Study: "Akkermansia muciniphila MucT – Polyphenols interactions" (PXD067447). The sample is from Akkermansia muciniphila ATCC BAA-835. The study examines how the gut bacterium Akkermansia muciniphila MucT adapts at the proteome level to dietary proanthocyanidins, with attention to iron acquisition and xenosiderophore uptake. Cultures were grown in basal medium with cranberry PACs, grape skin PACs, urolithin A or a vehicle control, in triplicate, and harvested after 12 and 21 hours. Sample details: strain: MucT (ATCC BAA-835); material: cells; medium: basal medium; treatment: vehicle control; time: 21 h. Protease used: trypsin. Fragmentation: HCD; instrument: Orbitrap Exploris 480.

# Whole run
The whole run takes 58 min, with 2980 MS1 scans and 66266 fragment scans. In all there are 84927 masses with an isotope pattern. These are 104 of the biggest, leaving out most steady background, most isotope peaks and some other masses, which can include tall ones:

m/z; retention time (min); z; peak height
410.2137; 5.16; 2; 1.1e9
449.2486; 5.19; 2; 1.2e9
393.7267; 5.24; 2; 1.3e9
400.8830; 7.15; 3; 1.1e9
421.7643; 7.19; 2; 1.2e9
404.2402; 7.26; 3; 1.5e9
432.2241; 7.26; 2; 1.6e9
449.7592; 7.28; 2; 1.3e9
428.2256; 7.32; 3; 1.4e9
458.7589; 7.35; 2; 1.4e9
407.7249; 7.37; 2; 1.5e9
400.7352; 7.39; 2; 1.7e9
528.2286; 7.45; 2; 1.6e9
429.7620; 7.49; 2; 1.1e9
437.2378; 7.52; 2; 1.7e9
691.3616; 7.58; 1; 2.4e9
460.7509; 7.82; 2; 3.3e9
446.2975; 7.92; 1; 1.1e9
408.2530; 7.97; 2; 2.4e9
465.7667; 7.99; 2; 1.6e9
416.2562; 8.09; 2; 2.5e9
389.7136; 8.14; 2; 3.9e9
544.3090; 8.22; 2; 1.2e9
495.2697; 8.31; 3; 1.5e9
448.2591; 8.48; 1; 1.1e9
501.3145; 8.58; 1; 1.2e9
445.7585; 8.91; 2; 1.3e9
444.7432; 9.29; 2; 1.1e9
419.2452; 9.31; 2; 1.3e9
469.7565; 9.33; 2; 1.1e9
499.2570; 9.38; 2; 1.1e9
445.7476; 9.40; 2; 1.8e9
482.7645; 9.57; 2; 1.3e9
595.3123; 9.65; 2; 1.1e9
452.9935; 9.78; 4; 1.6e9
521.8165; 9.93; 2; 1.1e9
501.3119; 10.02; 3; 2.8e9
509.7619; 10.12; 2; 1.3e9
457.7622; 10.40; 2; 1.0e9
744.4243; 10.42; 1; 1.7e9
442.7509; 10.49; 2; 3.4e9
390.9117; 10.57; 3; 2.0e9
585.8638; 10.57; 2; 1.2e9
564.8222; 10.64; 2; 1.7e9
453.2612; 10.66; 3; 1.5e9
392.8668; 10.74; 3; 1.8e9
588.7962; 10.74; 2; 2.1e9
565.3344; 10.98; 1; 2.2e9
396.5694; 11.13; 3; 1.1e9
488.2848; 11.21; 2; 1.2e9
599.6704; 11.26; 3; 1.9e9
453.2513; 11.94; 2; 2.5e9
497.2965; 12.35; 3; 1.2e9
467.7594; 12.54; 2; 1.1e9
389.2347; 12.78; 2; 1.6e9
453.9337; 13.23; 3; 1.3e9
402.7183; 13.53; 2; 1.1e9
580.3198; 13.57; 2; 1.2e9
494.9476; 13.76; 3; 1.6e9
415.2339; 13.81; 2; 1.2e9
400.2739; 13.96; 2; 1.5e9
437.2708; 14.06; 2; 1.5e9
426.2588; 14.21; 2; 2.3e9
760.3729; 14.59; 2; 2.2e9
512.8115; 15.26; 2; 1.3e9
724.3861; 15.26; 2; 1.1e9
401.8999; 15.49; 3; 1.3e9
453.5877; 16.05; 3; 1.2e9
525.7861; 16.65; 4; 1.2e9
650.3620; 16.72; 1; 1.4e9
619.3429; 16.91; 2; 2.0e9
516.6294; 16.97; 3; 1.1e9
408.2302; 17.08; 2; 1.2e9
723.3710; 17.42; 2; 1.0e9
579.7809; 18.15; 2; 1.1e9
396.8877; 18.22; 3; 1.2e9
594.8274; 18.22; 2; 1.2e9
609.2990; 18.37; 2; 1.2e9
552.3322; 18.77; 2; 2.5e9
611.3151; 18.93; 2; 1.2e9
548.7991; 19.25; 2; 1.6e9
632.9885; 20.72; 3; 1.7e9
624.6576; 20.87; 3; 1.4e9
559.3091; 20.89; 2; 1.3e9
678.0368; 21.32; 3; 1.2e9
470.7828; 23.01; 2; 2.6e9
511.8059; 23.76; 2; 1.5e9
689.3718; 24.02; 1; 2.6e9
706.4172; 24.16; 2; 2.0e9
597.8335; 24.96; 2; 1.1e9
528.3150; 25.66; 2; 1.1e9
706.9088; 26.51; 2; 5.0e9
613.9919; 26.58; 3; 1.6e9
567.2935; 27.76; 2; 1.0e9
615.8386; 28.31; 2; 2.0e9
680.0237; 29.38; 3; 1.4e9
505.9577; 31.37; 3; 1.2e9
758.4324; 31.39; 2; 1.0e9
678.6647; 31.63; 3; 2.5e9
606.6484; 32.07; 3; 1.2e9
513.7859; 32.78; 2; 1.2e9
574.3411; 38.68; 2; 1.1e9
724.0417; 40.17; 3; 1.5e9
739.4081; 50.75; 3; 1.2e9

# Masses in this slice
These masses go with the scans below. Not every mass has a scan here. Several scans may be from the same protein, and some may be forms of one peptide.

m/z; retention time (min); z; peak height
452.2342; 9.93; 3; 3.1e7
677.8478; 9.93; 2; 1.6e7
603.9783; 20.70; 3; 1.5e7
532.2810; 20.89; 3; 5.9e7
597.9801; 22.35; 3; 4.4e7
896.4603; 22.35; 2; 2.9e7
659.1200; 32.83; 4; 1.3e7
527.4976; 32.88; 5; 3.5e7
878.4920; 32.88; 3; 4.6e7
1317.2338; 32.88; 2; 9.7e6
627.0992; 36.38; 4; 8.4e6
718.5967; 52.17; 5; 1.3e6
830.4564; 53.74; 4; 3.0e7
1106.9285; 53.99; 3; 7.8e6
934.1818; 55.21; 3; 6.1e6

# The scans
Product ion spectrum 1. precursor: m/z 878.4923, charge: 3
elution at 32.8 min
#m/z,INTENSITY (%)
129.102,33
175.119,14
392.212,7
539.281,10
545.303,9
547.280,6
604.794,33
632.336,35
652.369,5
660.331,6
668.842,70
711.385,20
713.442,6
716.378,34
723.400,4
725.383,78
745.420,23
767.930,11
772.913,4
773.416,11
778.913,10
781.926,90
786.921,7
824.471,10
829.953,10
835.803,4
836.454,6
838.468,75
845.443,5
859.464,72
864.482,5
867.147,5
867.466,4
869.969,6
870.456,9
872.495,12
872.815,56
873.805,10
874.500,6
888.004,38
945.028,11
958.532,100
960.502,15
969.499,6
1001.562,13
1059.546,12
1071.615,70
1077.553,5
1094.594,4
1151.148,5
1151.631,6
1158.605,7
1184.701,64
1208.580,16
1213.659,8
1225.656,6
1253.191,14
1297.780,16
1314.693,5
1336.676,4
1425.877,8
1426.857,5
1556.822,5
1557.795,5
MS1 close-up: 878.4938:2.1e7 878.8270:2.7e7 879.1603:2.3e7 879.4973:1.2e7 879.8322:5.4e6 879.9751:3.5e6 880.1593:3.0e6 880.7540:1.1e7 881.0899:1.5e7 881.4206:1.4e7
Assignment: KGFNNTRFQDKILIVNLSQLER
Certainty: 99%
Protein: Large ribosomal subunit protein uL15 (rplO, B2UQM8)
Assignments:
mz,ion
175.119,y_1
545.303,y_4
547.280,b_9++
604.794,b_10++
632.336,y_5
660.331,b_11-NH3++
668.842,b_11++
713.442,y_12++
716.378,b_12-H2O++
725.383,b_12++
745.420,y_6
772.913,b_13-H2O++
773.416,b_13-NH3++
781.926,b_13++
829.953,b_14-NH3++
838.468,b_14++
859.464,y_7
872.815,precursor-NH3+++
888.004,b_15++
945.028,b_16++
958.532,y_8
1001.562,b_17++
1071.615,y_9
1151.148,y_19++
1184.701,y_10
1208.580,b_10
1253.191,y_21++
1297.780,y_11
1336.676,b_11
1425.877,y_12

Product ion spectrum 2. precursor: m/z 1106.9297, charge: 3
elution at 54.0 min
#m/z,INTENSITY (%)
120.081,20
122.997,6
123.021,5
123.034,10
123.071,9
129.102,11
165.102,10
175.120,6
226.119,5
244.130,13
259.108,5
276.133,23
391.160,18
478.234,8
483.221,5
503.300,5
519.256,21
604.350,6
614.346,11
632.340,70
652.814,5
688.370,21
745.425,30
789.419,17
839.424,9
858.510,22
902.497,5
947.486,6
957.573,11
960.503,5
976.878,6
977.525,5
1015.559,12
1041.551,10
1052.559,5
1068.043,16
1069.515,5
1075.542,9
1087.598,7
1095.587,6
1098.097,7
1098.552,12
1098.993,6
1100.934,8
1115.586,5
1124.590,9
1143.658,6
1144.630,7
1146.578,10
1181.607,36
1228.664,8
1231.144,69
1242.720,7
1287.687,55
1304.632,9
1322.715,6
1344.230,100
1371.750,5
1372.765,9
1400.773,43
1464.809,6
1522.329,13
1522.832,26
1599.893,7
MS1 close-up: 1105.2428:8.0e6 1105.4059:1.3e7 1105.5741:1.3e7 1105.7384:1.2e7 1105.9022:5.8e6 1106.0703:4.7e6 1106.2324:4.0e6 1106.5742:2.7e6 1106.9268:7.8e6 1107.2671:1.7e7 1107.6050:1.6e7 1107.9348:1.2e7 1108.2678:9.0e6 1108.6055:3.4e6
Assignment: FQDKILIVNLSQLERVFEAGATVDENTLR
Certainty: 99%
Protein: Large ribosomal subunit protein uL15 (rplO, B2UQM8)
Assignments:
mz,ion
120.081,imm(F)
175.120,y_1
244.130,internal DK
259.108,b_2-NH3
276.133,b_2
391.160,b_3
503.300,y_4
519.256,b_4
604.350,a_5
632.340,b_5
745.425,b_6
839.424,y_15++
858.510,b_7
947.486,y_8
957.573,b_8
960.503,y_17++
976.878,y_26+++
1068.043,y_19++
1075.542,y_10
1100.934,precursor-H2O+++
1115.586,y_20-H2O++
1124.590,y_20++
1146.578,y_11
1181.607,y_21++
1228.664,b_22-NH3++
1231.144,y_22++
1287.687,y_23++
1344.230,b_24++
1400.773,y_25++
1464.809,y_26++
1522.329,y_27++
1522.832,y_27++ iso1

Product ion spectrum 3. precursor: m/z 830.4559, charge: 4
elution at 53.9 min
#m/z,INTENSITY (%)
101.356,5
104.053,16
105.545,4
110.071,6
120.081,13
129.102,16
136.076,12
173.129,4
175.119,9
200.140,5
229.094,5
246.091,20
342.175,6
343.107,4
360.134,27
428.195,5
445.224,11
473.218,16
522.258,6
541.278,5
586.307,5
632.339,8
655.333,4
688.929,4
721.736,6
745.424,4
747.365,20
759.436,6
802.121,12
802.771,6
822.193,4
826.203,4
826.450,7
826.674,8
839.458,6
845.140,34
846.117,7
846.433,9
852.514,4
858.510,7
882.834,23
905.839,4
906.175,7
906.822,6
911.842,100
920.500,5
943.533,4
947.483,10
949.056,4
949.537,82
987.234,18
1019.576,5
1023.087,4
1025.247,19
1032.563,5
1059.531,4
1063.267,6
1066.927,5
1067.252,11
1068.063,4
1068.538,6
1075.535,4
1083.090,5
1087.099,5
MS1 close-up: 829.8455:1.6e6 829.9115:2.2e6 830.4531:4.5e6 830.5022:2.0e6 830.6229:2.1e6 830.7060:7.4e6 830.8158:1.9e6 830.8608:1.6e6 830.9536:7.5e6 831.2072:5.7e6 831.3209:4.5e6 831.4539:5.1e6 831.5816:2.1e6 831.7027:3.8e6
The same neutral mass as scan 2, at another charge and at about the same time. Shared peaks include that scan's b_5, b_6, b_7, y_1, y_8 and y_10.
Assignment: FQDKILIVNLSQLERVFEAGATVDENTLR
Certainty: 90%
Protein: Large ribosomal subunit protein uL15 (rplO, B2UQM8)
Assignments:
mz,ion
120.081,imm(F)
175.119,y_1
632.339,b_5
745.424,b_6
747.365,y_6
846.433,y_7
858.510,b_7
947.483,y_8
949.056,b_16++
1059.531,y_19-NH3++
1075.535,y_10
1087.099,b_18++

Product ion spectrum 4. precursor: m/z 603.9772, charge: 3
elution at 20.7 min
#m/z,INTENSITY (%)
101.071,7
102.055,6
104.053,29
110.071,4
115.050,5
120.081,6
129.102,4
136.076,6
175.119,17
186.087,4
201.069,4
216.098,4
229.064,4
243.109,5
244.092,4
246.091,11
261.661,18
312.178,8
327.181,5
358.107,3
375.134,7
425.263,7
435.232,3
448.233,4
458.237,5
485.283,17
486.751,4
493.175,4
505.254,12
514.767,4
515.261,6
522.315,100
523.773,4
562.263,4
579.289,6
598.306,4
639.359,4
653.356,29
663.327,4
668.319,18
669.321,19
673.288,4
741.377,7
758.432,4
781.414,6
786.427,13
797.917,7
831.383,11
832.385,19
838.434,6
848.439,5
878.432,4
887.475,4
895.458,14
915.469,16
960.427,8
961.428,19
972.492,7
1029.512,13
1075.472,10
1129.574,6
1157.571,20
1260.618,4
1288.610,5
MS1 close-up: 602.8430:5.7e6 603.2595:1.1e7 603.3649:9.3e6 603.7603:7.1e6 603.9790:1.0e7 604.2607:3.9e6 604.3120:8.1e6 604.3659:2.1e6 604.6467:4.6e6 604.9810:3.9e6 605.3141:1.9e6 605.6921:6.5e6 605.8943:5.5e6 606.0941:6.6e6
Assignment: GGTIRPGFEGGQMPLHR
Certainty: 99%
Protein: Large ribosomal subunit protein uL15 (rplO, B2UQM8)
Assignments:
mz,ion
101.071,imm(Q)
102.055,imm(E)
104.053,imm(M)
110.071,imm(H)
115.050,b_2
120.081,imm(F)
175.119,y_1
186.087,internal GQ
216.098,b_3
243.109,internal GGQ
244.092,internal EGG
261.661,y_4++
312.178,y_2
327.181,y_5++
425.263,y_3
448.233,y_8++
458.237,b_9++
485.283,b_5
486.751,b_10++
515.261,b_11++
522.315,y_4
579.289,b_12++
598.306,precursor-NH3+++
639.359,b_7
653.356,y_5
663.327,y_12++
741.377,y_13++
758.432,a_8
781.414,y_6
786.427,b_8
797.917,y_14++
838.434,y_7
848.439,y_15++
878.432,y_8-NH3
887.475,a_9
895.458,y_8
915.469,b_9
972.492,b_10
1029.512,b_11
1129.574,a_12
1157.571,b_12
1260.618,a_13
1288.610,b_13

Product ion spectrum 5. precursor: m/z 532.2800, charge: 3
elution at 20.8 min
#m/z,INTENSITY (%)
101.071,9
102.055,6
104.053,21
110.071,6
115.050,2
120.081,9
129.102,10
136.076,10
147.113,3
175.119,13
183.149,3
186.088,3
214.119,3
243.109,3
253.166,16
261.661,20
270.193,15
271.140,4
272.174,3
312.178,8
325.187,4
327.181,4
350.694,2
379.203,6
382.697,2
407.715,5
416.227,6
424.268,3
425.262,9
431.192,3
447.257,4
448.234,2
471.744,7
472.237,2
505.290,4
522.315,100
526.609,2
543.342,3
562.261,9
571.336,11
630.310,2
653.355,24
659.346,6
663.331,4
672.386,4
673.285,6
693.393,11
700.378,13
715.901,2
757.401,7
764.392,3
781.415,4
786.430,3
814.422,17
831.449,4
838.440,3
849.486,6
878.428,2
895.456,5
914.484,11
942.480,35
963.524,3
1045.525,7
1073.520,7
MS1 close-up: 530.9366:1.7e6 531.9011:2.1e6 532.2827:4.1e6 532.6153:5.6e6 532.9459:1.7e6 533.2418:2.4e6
Relative to scan 4, the neutral mass is about 215.09 Da lighter. Shared peaks include that scan's y_4++, y_5, y_5++, y_6, y_7, y_8, y_8++ and y_12++. Moved by the same mass, divided by the ion's charge: that scan's b_5 to 270.193 (b_2 here), b_7 to 424.268 (b_4 here), b_8 to 571.336 (b_5 here), b_9 to 700.378 (b_6 here), b_9++ to 350.694 (b_6++ here).
Assignment: IRPGFEGGQMPLHR
Certainty: 99%
Protein: Large ribosomal subunit protein uL15 (rplO, B2UQM8)
Assignments:
mz,ion
101.071,imm(Q)
102.055,imm(E)
104.053,imm(M)
110.071,imm(H)
115.050,internal GG
120.081,imm(F)
175.119,y_1
186.088,internal GQ
243.109,internal GGQ
253.166,b_2-NH3
261.661,y_4++
270.193,b_2
312.178,y_2
327.181,y_5++
350.694,b_6++
379.203,b_7++
382.697,y_6-NH3++
407.715,b_8++
424.268,b_4
425.262,y_3
431.192,internal PGFE
448.234,y_8++
471.744,b_9++
505.290,y_4-NH3
522.315,y_4
526.609,precursor-NH3+++
543.342,a_5
571.336,b_5
653.355,y_5
663.331,y_12++
672.386,a_6
700.378,b_6
757.401,b_7
764.392,y_6-NH3
781.415,y_6
786.430,a_8
814.422,b_8
838.440,y_7
878.428,y_8-NH3
895.456,y_8
914.484,a_9
942.480,b_9
1045.525,a_10
1073.520,b_10

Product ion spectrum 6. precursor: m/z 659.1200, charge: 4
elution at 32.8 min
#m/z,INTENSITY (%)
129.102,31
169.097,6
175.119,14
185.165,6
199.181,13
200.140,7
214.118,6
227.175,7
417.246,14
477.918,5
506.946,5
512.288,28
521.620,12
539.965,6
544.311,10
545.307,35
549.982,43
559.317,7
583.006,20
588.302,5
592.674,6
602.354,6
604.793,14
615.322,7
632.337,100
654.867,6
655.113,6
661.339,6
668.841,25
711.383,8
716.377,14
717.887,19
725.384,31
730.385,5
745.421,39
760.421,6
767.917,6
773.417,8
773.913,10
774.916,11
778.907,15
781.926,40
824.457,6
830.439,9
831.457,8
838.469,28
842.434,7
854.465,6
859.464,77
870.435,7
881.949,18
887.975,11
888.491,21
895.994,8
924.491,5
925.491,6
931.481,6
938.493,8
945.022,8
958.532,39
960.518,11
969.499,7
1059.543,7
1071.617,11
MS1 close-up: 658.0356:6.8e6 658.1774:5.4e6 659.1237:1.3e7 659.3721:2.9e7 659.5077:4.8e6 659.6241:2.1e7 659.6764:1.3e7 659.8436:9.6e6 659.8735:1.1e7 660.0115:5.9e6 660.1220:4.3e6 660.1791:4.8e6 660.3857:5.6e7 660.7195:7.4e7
Same neutral mass as scan 1, in a different charge state and at about the same time. Recurring here: that scan's b_16++, y_1, y_4, y_5, y_6, y_7, y_8 and y_9.
Assignment: KGFNNTRFQDKILIVNLSQLER
Certainty: 99%
Protein: Large ribosomal subunit protein uL15 (rplO, B2UQM8)
Assignments:
mz,ion
169.097,b_2-NH3
175.119,y_1
199.181,internal IL-CO
214.118,internal VN
227.175,internal IL
417.246,y_3
521.620,b_13+++
545.307,y_4
559.317,b_14+++
604.793,b_10++
632.337,y_5
654.867,precursor-NH3++++
655.113,precursor-NH3++++ iso1
668.841,b_11++
716.377,b_12-H2O++
725.384,b_12++
745.421,y_6
773.417,b_13-NH3++
773.913,b_13-NH3++ iso1
781.926,b_13++
838.469,b_14++
842.434,y_7-NH3
859.464,y_7
945.022,b_16++
958.532,y_8
1071.617,y_9

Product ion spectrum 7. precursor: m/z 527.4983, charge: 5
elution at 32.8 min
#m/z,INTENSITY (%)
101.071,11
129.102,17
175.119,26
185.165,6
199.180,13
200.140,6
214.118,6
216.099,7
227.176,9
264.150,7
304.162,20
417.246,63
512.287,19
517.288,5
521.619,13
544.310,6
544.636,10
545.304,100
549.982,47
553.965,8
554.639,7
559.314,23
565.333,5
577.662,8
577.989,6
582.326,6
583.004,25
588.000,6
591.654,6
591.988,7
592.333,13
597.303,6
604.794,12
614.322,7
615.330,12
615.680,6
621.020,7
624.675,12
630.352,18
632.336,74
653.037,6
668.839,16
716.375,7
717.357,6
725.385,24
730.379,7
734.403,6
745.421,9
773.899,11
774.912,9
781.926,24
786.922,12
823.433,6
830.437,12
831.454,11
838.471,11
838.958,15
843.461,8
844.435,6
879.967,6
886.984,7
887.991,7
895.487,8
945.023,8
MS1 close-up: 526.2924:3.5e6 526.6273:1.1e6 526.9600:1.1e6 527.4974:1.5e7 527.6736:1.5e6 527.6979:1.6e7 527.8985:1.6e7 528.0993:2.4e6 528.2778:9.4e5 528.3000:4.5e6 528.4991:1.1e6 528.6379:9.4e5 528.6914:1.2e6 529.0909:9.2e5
The same neutral mass as scan 1, in a different charge state and at about the same time. Shared peaks include scan 1's b_12++, b_13++, b_14++, b_16++, y_1, y_4, y_5 and y_6.
Assignment: KGFNNTRFQDKILIVNLSQLER
Certainty: 99%
Protein: Large ribosomal subunit protein uL15 (rplO, B2UQM8)
Assignments:
mz,ion
101.071,imm(Q)
175.119,y_1
199.180,internal IL-CO
214.118,internal VN
216.099,internal NT
227.176,internal IL
264.150,y_4-H2O++
304.162,y_2
417.246,y_3
521.619,b_13+++
545.304,y_4
559.314,b_14+++
592.333,b_15+++
604.794,b_10++
614.322,y_5-H2O
630.352,b_16+++
632.336,y_5
668.839,b_11++
716.375,b_12-H2O++
725.385,b_12++
745.421,y_6
781.926,b_13++
838.471,b_14++
945.023,b_16++

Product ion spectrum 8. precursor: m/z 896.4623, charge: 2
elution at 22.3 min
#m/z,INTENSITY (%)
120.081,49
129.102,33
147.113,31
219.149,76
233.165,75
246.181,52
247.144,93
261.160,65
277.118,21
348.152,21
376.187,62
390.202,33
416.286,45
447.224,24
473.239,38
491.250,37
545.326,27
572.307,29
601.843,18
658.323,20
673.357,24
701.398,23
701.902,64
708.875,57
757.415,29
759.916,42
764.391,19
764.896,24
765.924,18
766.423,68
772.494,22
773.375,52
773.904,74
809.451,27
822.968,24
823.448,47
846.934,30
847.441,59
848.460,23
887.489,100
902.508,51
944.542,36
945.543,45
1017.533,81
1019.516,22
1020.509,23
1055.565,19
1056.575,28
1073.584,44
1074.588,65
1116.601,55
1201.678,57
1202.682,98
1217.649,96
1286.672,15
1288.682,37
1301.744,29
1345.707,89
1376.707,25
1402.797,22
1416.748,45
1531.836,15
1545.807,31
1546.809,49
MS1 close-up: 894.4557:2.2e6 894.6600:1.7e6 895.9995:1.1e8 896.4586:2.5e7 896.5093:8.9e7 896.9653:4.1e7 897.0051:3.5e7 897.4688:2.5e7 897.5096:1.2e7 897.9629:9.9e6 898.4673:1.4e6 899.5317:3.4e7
Assignment: VFEAGATVDENTLRAAK
Certainty: 90%
Protein: Large ribosomal subunit protein uL15 (rplO, B2UQM8)
Assignments:
mz,ion
120.081,imm(F)
129.102,y_1-H2O
147.113,y_1
219.149,a_2
247.144,b_2
376.187,b_3
447.224,b_4
658.323,b_7-H2O
673.357,y_13++
708.875,y_14++
764.391,y_15-H2O++
764.896,y_15-H2O++ iso1
846.934,y_16++
847.441,y_16++ iso1
902.508,y_8
1017.533,y_9
1116.601,y_10
1217.649,y_11
1288.682,y_12
1345.707,y_13
1416.748,y_14
Likely co-fragmented peptide: FLETVKEGDKVEGIVK (2+), giving y_2 246.181, b_2 261.160, b_3 390.202, y_4 416.286, b_4 491.250, y_5 545.326, y_7 772.494, y_9 944.542, y_10 1073.584, y_11 1201.678, b_14 1545.807

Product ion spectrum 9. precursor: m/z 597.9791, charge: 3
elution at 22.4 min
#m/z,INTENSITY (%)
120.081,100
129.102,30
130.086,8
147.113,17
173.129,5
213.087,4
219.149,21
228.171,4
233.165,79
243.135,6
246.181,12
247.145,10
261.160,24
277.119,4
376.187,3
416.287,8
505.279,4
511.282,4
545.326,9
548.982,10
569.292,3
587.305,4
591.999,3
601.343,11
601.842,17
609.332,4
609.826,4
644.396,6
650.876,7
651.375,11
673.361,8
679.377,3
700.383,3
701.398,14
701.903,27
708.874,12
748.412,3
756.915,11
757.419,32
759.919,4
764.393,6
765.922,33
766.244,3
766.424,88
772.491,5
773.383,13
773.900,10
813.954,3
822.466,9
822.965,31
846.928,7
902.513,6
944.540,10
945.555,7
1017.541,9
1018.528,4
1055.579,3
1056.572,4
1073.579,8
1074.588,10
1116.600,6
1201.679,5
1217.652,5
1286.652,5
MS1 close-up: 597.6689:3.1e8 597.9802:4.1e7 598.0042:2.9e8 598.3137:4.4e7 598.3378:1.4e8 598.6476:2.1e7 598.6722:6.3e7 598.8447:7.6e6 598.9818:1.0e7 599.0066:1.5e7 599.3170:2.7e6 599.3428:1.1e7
The same neutral mass as scan 8, in a different charge state and at about the same time. Recurring here: that scan's y_1, y_8, y_9, y_10, y_11, y_13++, y_14++ and y_16++.
Assignment: VFEAGATVDENTLRAAK
Certainty: 99%
Protein: Large ribosomal subunit protein uL15 (rplO, B2UQM8)
Assignments:
mz,ion
120.081,imm(F)
129.102,y_1-H2O
130.086,y_1-NH3
147.113,y_1
219.149,a_2
247.145,b_2
376.187,b_3
609.332,y_11++
673.361,y_13++
708.874,y_14++
764.393,y_15-H2O++
773.383,y_15++
846.928,y_16++
902.513,y_8
1017.541,y_9
1116.600,y_10
1217.652,y_11
Likely co-fragmented peptide: FLETVKEGDKVEGIVK (3+), giving y_2 246.181, b_2 261.160, y_4 416.287, y_6 644.396, y_7 772.491, y_9 944.540, y_10 1073.579, y_11 1201.679

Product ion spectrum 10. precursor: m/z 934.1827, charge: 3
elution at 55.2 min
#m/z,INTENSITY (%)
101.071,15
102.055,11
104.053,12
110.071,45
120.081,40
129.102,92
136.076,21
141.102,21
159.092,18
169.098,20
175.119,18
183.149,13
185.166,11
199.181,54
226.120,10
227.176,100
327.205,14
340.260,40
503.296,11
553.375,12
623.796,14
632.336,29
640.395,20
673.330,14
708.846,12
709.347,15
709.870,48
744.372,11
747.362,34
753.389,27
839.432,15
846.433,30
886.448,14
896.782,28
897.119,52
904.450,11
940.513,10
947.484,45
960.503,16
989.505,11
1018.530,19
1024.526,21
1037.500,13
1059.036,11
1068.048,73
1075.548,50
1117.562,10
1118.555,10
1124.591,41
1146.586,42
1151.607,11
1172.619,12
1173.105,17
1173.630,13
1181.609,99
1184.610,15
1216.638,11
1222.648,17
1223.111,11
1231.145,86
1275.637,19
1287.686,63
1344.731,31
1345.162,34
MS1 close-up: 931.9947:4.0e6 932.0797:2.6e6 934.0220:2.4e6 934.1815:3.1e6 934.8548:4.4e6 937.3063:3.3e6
Against scan 2, this peptide measures about 518.24 Da lighter. Shared peaks include that scan's y_11, y_15++, y_17++, y_19++, y_20++, y_21++, y_22++ and y_23++. Shifted by that mass: scan 2's b_7 to 340.260 (b_3 here).
Assignment: ILIVNLSQLERVFEAGATVDENTLR
Certainty: 99%
Protein: Large ribosomal subunit protein uL15 (rplO, B2UQM8)
Assignments:
mz,ion
101.071,imm(Q)
102.055,imm(E)
120.081,imm(F)
175.119,y_1
199.181,a_2
227.176,b_2
327.205,internal IVN
340.260,b_3
503.296,y_4
553.375,b_5
632.336,y_5
640.395,b_11++
747.362,y_6
839.432,y_15++
846.433,y_7
947.484,y_8
960.503,y_17++
1018.530,y_9
1024.526,y_18++
1059.036,y_19-H2O++
1068.048,y_19++
1075.548,y_10
1124.591,y_20++
1146.586,y_11
1172.619,y_21-H2O++
1173.105,y_21-NH3++
1181.609,y_21++
1222.648,y_22-NH3++
1231.145,y_22++
1275.637,y_12
1287.686,y_23++

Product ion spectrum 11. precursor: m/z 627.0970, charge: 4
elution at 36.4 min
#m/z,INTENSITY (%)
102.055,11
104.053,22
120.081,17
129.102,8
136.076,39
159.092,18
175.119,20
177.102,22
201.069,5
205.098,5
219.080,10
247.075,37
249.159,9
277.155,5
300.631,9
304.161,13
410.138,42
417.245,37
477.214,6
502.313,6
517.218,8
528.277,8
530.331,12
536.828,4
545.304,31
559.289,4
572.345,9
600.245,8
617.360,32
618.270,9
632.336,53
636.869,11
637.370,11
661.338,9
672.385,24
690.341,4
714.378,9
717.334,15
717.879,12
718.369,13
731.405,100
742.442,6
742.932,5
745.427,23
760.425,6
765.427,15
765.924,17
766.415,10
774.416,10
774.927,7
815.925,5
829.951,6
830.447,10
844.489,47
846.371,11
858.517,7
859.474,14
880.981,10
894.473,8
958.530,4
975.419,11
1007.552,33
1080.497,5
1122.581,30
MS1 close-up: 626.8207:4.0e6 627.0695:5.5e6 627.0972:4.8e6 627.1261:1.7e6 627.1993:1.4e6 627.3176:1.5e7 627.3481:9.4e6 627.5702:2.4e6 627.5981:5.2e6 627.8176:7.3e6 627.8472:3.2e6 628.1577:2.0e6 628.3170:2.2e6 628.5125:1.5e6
Against scan 6, the neutral mass is about 128.09 Da lighter. Recurring here: that scan's y_1, y_3, y_4, y_5, y_6, y_7 and y_8. Shifted by that mass, divided by the ion's charge: scan 6's b_12++ to 661.338 (b_11++ here), b_13++ to 717.879 (b_12++ here), b_14++ to 774.416 (b_13++ here), b_16++ to 880.981 (b_15++ here).
Assignment: GFNNTRFQDKILIVNLSQLER
Certainty: 99%
Protein: Large ribosomal subunit protein uL15 (rplO, B2UQM8)
Assignments:
mz,ion
102.055,imm(E)
120.081,imm(F)
175.119,y_1
177.102,a_2
205.098,b_2
304.161,y_2
417.245,y_3
477.214,internal FNNT
528.277,y_4-NH3
545.304,y_4
632.336,y_5
661.338,b_11++
690.341,b_6
717.879,b_12++
745.427,y_6
774.416,b_13++
859.474,y_7
880.981,b_15++
958.530,y_8
1080.497,b_9
Likely co-fragmented peptide: MDYLNSILER (2+), giving b_2 247.075, b_3 410.138, y_4 530.331, y_5 617.360, y_6 731.405, y_7 844.489, y_8 1007.552, y_9 1122.581

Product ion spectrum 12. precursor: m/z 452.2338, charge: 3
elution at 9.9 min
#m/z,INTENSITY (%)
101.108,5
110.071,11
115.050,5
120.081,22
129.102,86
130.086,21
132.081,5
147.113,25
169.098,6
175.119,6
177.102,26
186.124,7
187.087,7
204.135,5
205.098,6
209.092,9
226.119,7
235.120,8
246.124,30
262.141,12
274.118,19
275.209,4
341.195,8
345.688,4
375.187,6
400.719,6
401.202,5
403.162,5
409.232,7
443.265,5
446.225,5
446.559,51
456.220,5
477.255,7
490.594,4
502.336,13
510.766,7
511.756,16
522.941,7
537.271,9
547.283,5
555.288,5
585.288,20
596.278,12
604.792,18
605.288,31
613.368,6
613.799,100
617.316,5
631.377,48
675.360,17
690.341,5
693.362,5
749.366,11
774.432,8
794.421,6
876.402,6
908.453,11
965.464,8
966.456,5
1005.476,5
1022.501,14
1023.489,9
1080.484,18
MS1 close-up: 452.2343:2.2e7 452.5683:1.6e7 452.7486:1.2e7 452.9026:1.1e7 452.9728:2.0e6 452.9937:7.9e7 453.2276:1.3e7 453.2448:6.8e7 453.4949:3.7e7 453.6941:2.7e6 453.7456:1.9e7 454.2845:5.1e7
Compared with scan 1, this peptide measures about 1278.78 Da lighter. Recurring here: scan 1's b_9++ and b_10++. Moved by the same mass, divided by the ion's charge: scan 1's y_19++ to 511.756 (y_8++ here), y_21++ to 613.799 (y_10++ here).
Assignment: KGFNNTRFQDK
Certainty: 99%
Protein: Large ribosomal subunit protein uL15 (rplO, B2UQM8)
Assignments:
mz,ion
101.108,a_1
120.081,imm(F)
129.102,y_1-H2O
130.086,y_1-NH3
147.113,y_1
169.098,b_2-NH3
177.102,internal GF-CO
186.124,b_2
187.087,y_3-NH3++
205.098,internal GF
262.141,y_2
400.719,b_7-H2O++
401.202,b_7-NH3++
446.225,precursor-H2O+++
446.559,precursor-NH3+++
511.756,y_8++
537.271,y_4
547.283,b_9++
585.288,y_9++
596.278,b_10-NH3++
604.792,b_10++
605.288,y_10-NH3++
613.799,y_10++
675.360,y_5-H2O
693.362,y_5
794.421,y_6
908.453,y_7
1005.476,y_8-NH3
1022.501,y_8
Likely co-fragmented peptide: NKPHVNVGTIGHVDHGK (4+), giving y_2 204.135, y_3 341.195, y_4 456.220, b_4 477.255, y_5 555.288, y_7 749.366

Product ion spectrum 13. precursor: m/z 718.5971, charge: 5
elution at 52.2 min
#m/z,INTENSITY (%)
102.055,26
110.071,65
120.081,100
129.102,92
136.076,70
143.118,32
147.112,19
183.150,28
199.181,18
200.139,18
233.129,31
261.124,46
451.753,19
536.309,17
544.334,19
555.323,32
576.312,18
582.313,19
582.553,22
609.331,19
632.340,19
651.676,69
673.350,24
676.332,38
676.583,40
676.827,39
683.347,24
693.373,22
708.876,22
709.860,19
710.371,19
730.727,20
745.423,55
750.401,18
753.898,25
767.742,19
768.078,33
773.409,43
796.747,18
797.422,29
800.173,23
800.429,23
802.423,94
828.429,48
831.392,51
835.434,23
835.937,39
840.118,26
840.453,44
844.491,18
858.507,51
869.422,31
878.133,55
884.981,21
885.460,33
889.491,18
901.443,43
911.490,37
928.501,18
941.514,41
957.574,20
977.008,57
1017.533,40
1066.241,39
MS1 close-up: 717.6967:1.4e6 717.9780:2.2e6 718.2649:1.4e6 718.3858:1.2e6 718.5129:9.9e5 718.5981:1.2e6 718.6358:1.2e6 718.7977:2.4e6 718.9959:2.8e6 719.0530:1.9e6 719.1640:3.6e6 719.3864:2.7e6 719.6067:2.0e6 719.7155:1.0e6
Relative to scan 3, this peptide measures about 270.15 Da heavier. The peaks in common include that scan's b_5, b_6 and b_7. Moved by the same mass: that scan's y_6 to 1017.533 (y_9 here).
Assignment: FQDKILIVNLSQLERVFEAGATVDENTLRAAK
Certainty: 90%
Protein: Large ribosomal subunit protein uL15 (rplO, B2UQM8)
Assignments:
mz,ion
102.055,imm(E)
120.081,imm(F)
129.102,y_1-H2O
147.112,y_1
200.139,y_2-H2O
451.753,y_8++
536.309,b_9++
609.331,y_11++
632.340,b_5
673.350,y_13++
708.876,y_14++
730.727,y_20+++
745.423,b_6
773.409,y_15++
802.423,y_22+++
840.118,y_23+++
840.453,y_23+++ iso1
858.507,b_7
878.133,y_24+++
957.574,b_8
1017.533,y_9

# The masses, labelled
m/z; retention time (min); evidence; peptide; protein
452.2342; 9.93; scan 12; KGFNNTRFQDK; rplO
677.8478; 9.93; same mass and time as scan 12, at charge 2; KGFNNTRFQDK; rplO
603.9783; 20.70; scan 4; GGTIRPGFEGGQMPLHR; rplO
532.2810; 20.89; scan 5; IRPGFEGGQMPLHR; rplO
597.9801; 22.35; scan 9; VFEAGATVDENTLRAAK; rplO
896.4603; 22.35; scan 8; VFEAGATVDENTLRAAK; rplO
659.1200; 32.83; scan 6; KGFNNTRFQDKILIVNLSQLER; rplO
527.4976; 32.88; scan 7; KGFNNTRFQDKILIVNLSQLER; rplO
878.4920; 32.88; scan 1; KGFNNTRFQDKILIVNLSQLER; rplO
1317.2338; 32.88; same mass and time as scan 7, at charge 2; KGFNNTRFQDKILIVNLSQLER; rplO
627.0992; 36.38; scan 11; GFNNTRFQDKILIVNLSQLER; rplO
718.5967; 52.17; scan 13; FQDKILIVNLSQLERVFEAGATVDENTLRAAK; rplO
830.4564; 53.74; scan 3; FQDKILIVNLSQLERVFEAGATVDENTLR; rplO
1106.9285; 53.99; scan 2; FQDKILIVNLSQLERVFEAGATVDENTLR; rplO
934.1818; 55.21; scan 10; ILIVNLSQLERVFEAGATVDENTLR; rplO

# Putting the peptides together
- Scans 1, 2, 3, 4, 5, 6, 7, 8, 9, 10, 11, 12 and 13: 9 peptides of Large ribosomal subunit protein uL15 (rplO, B2UQM8). These scans cover residues 44-60 and 65-103 of its 152 residues.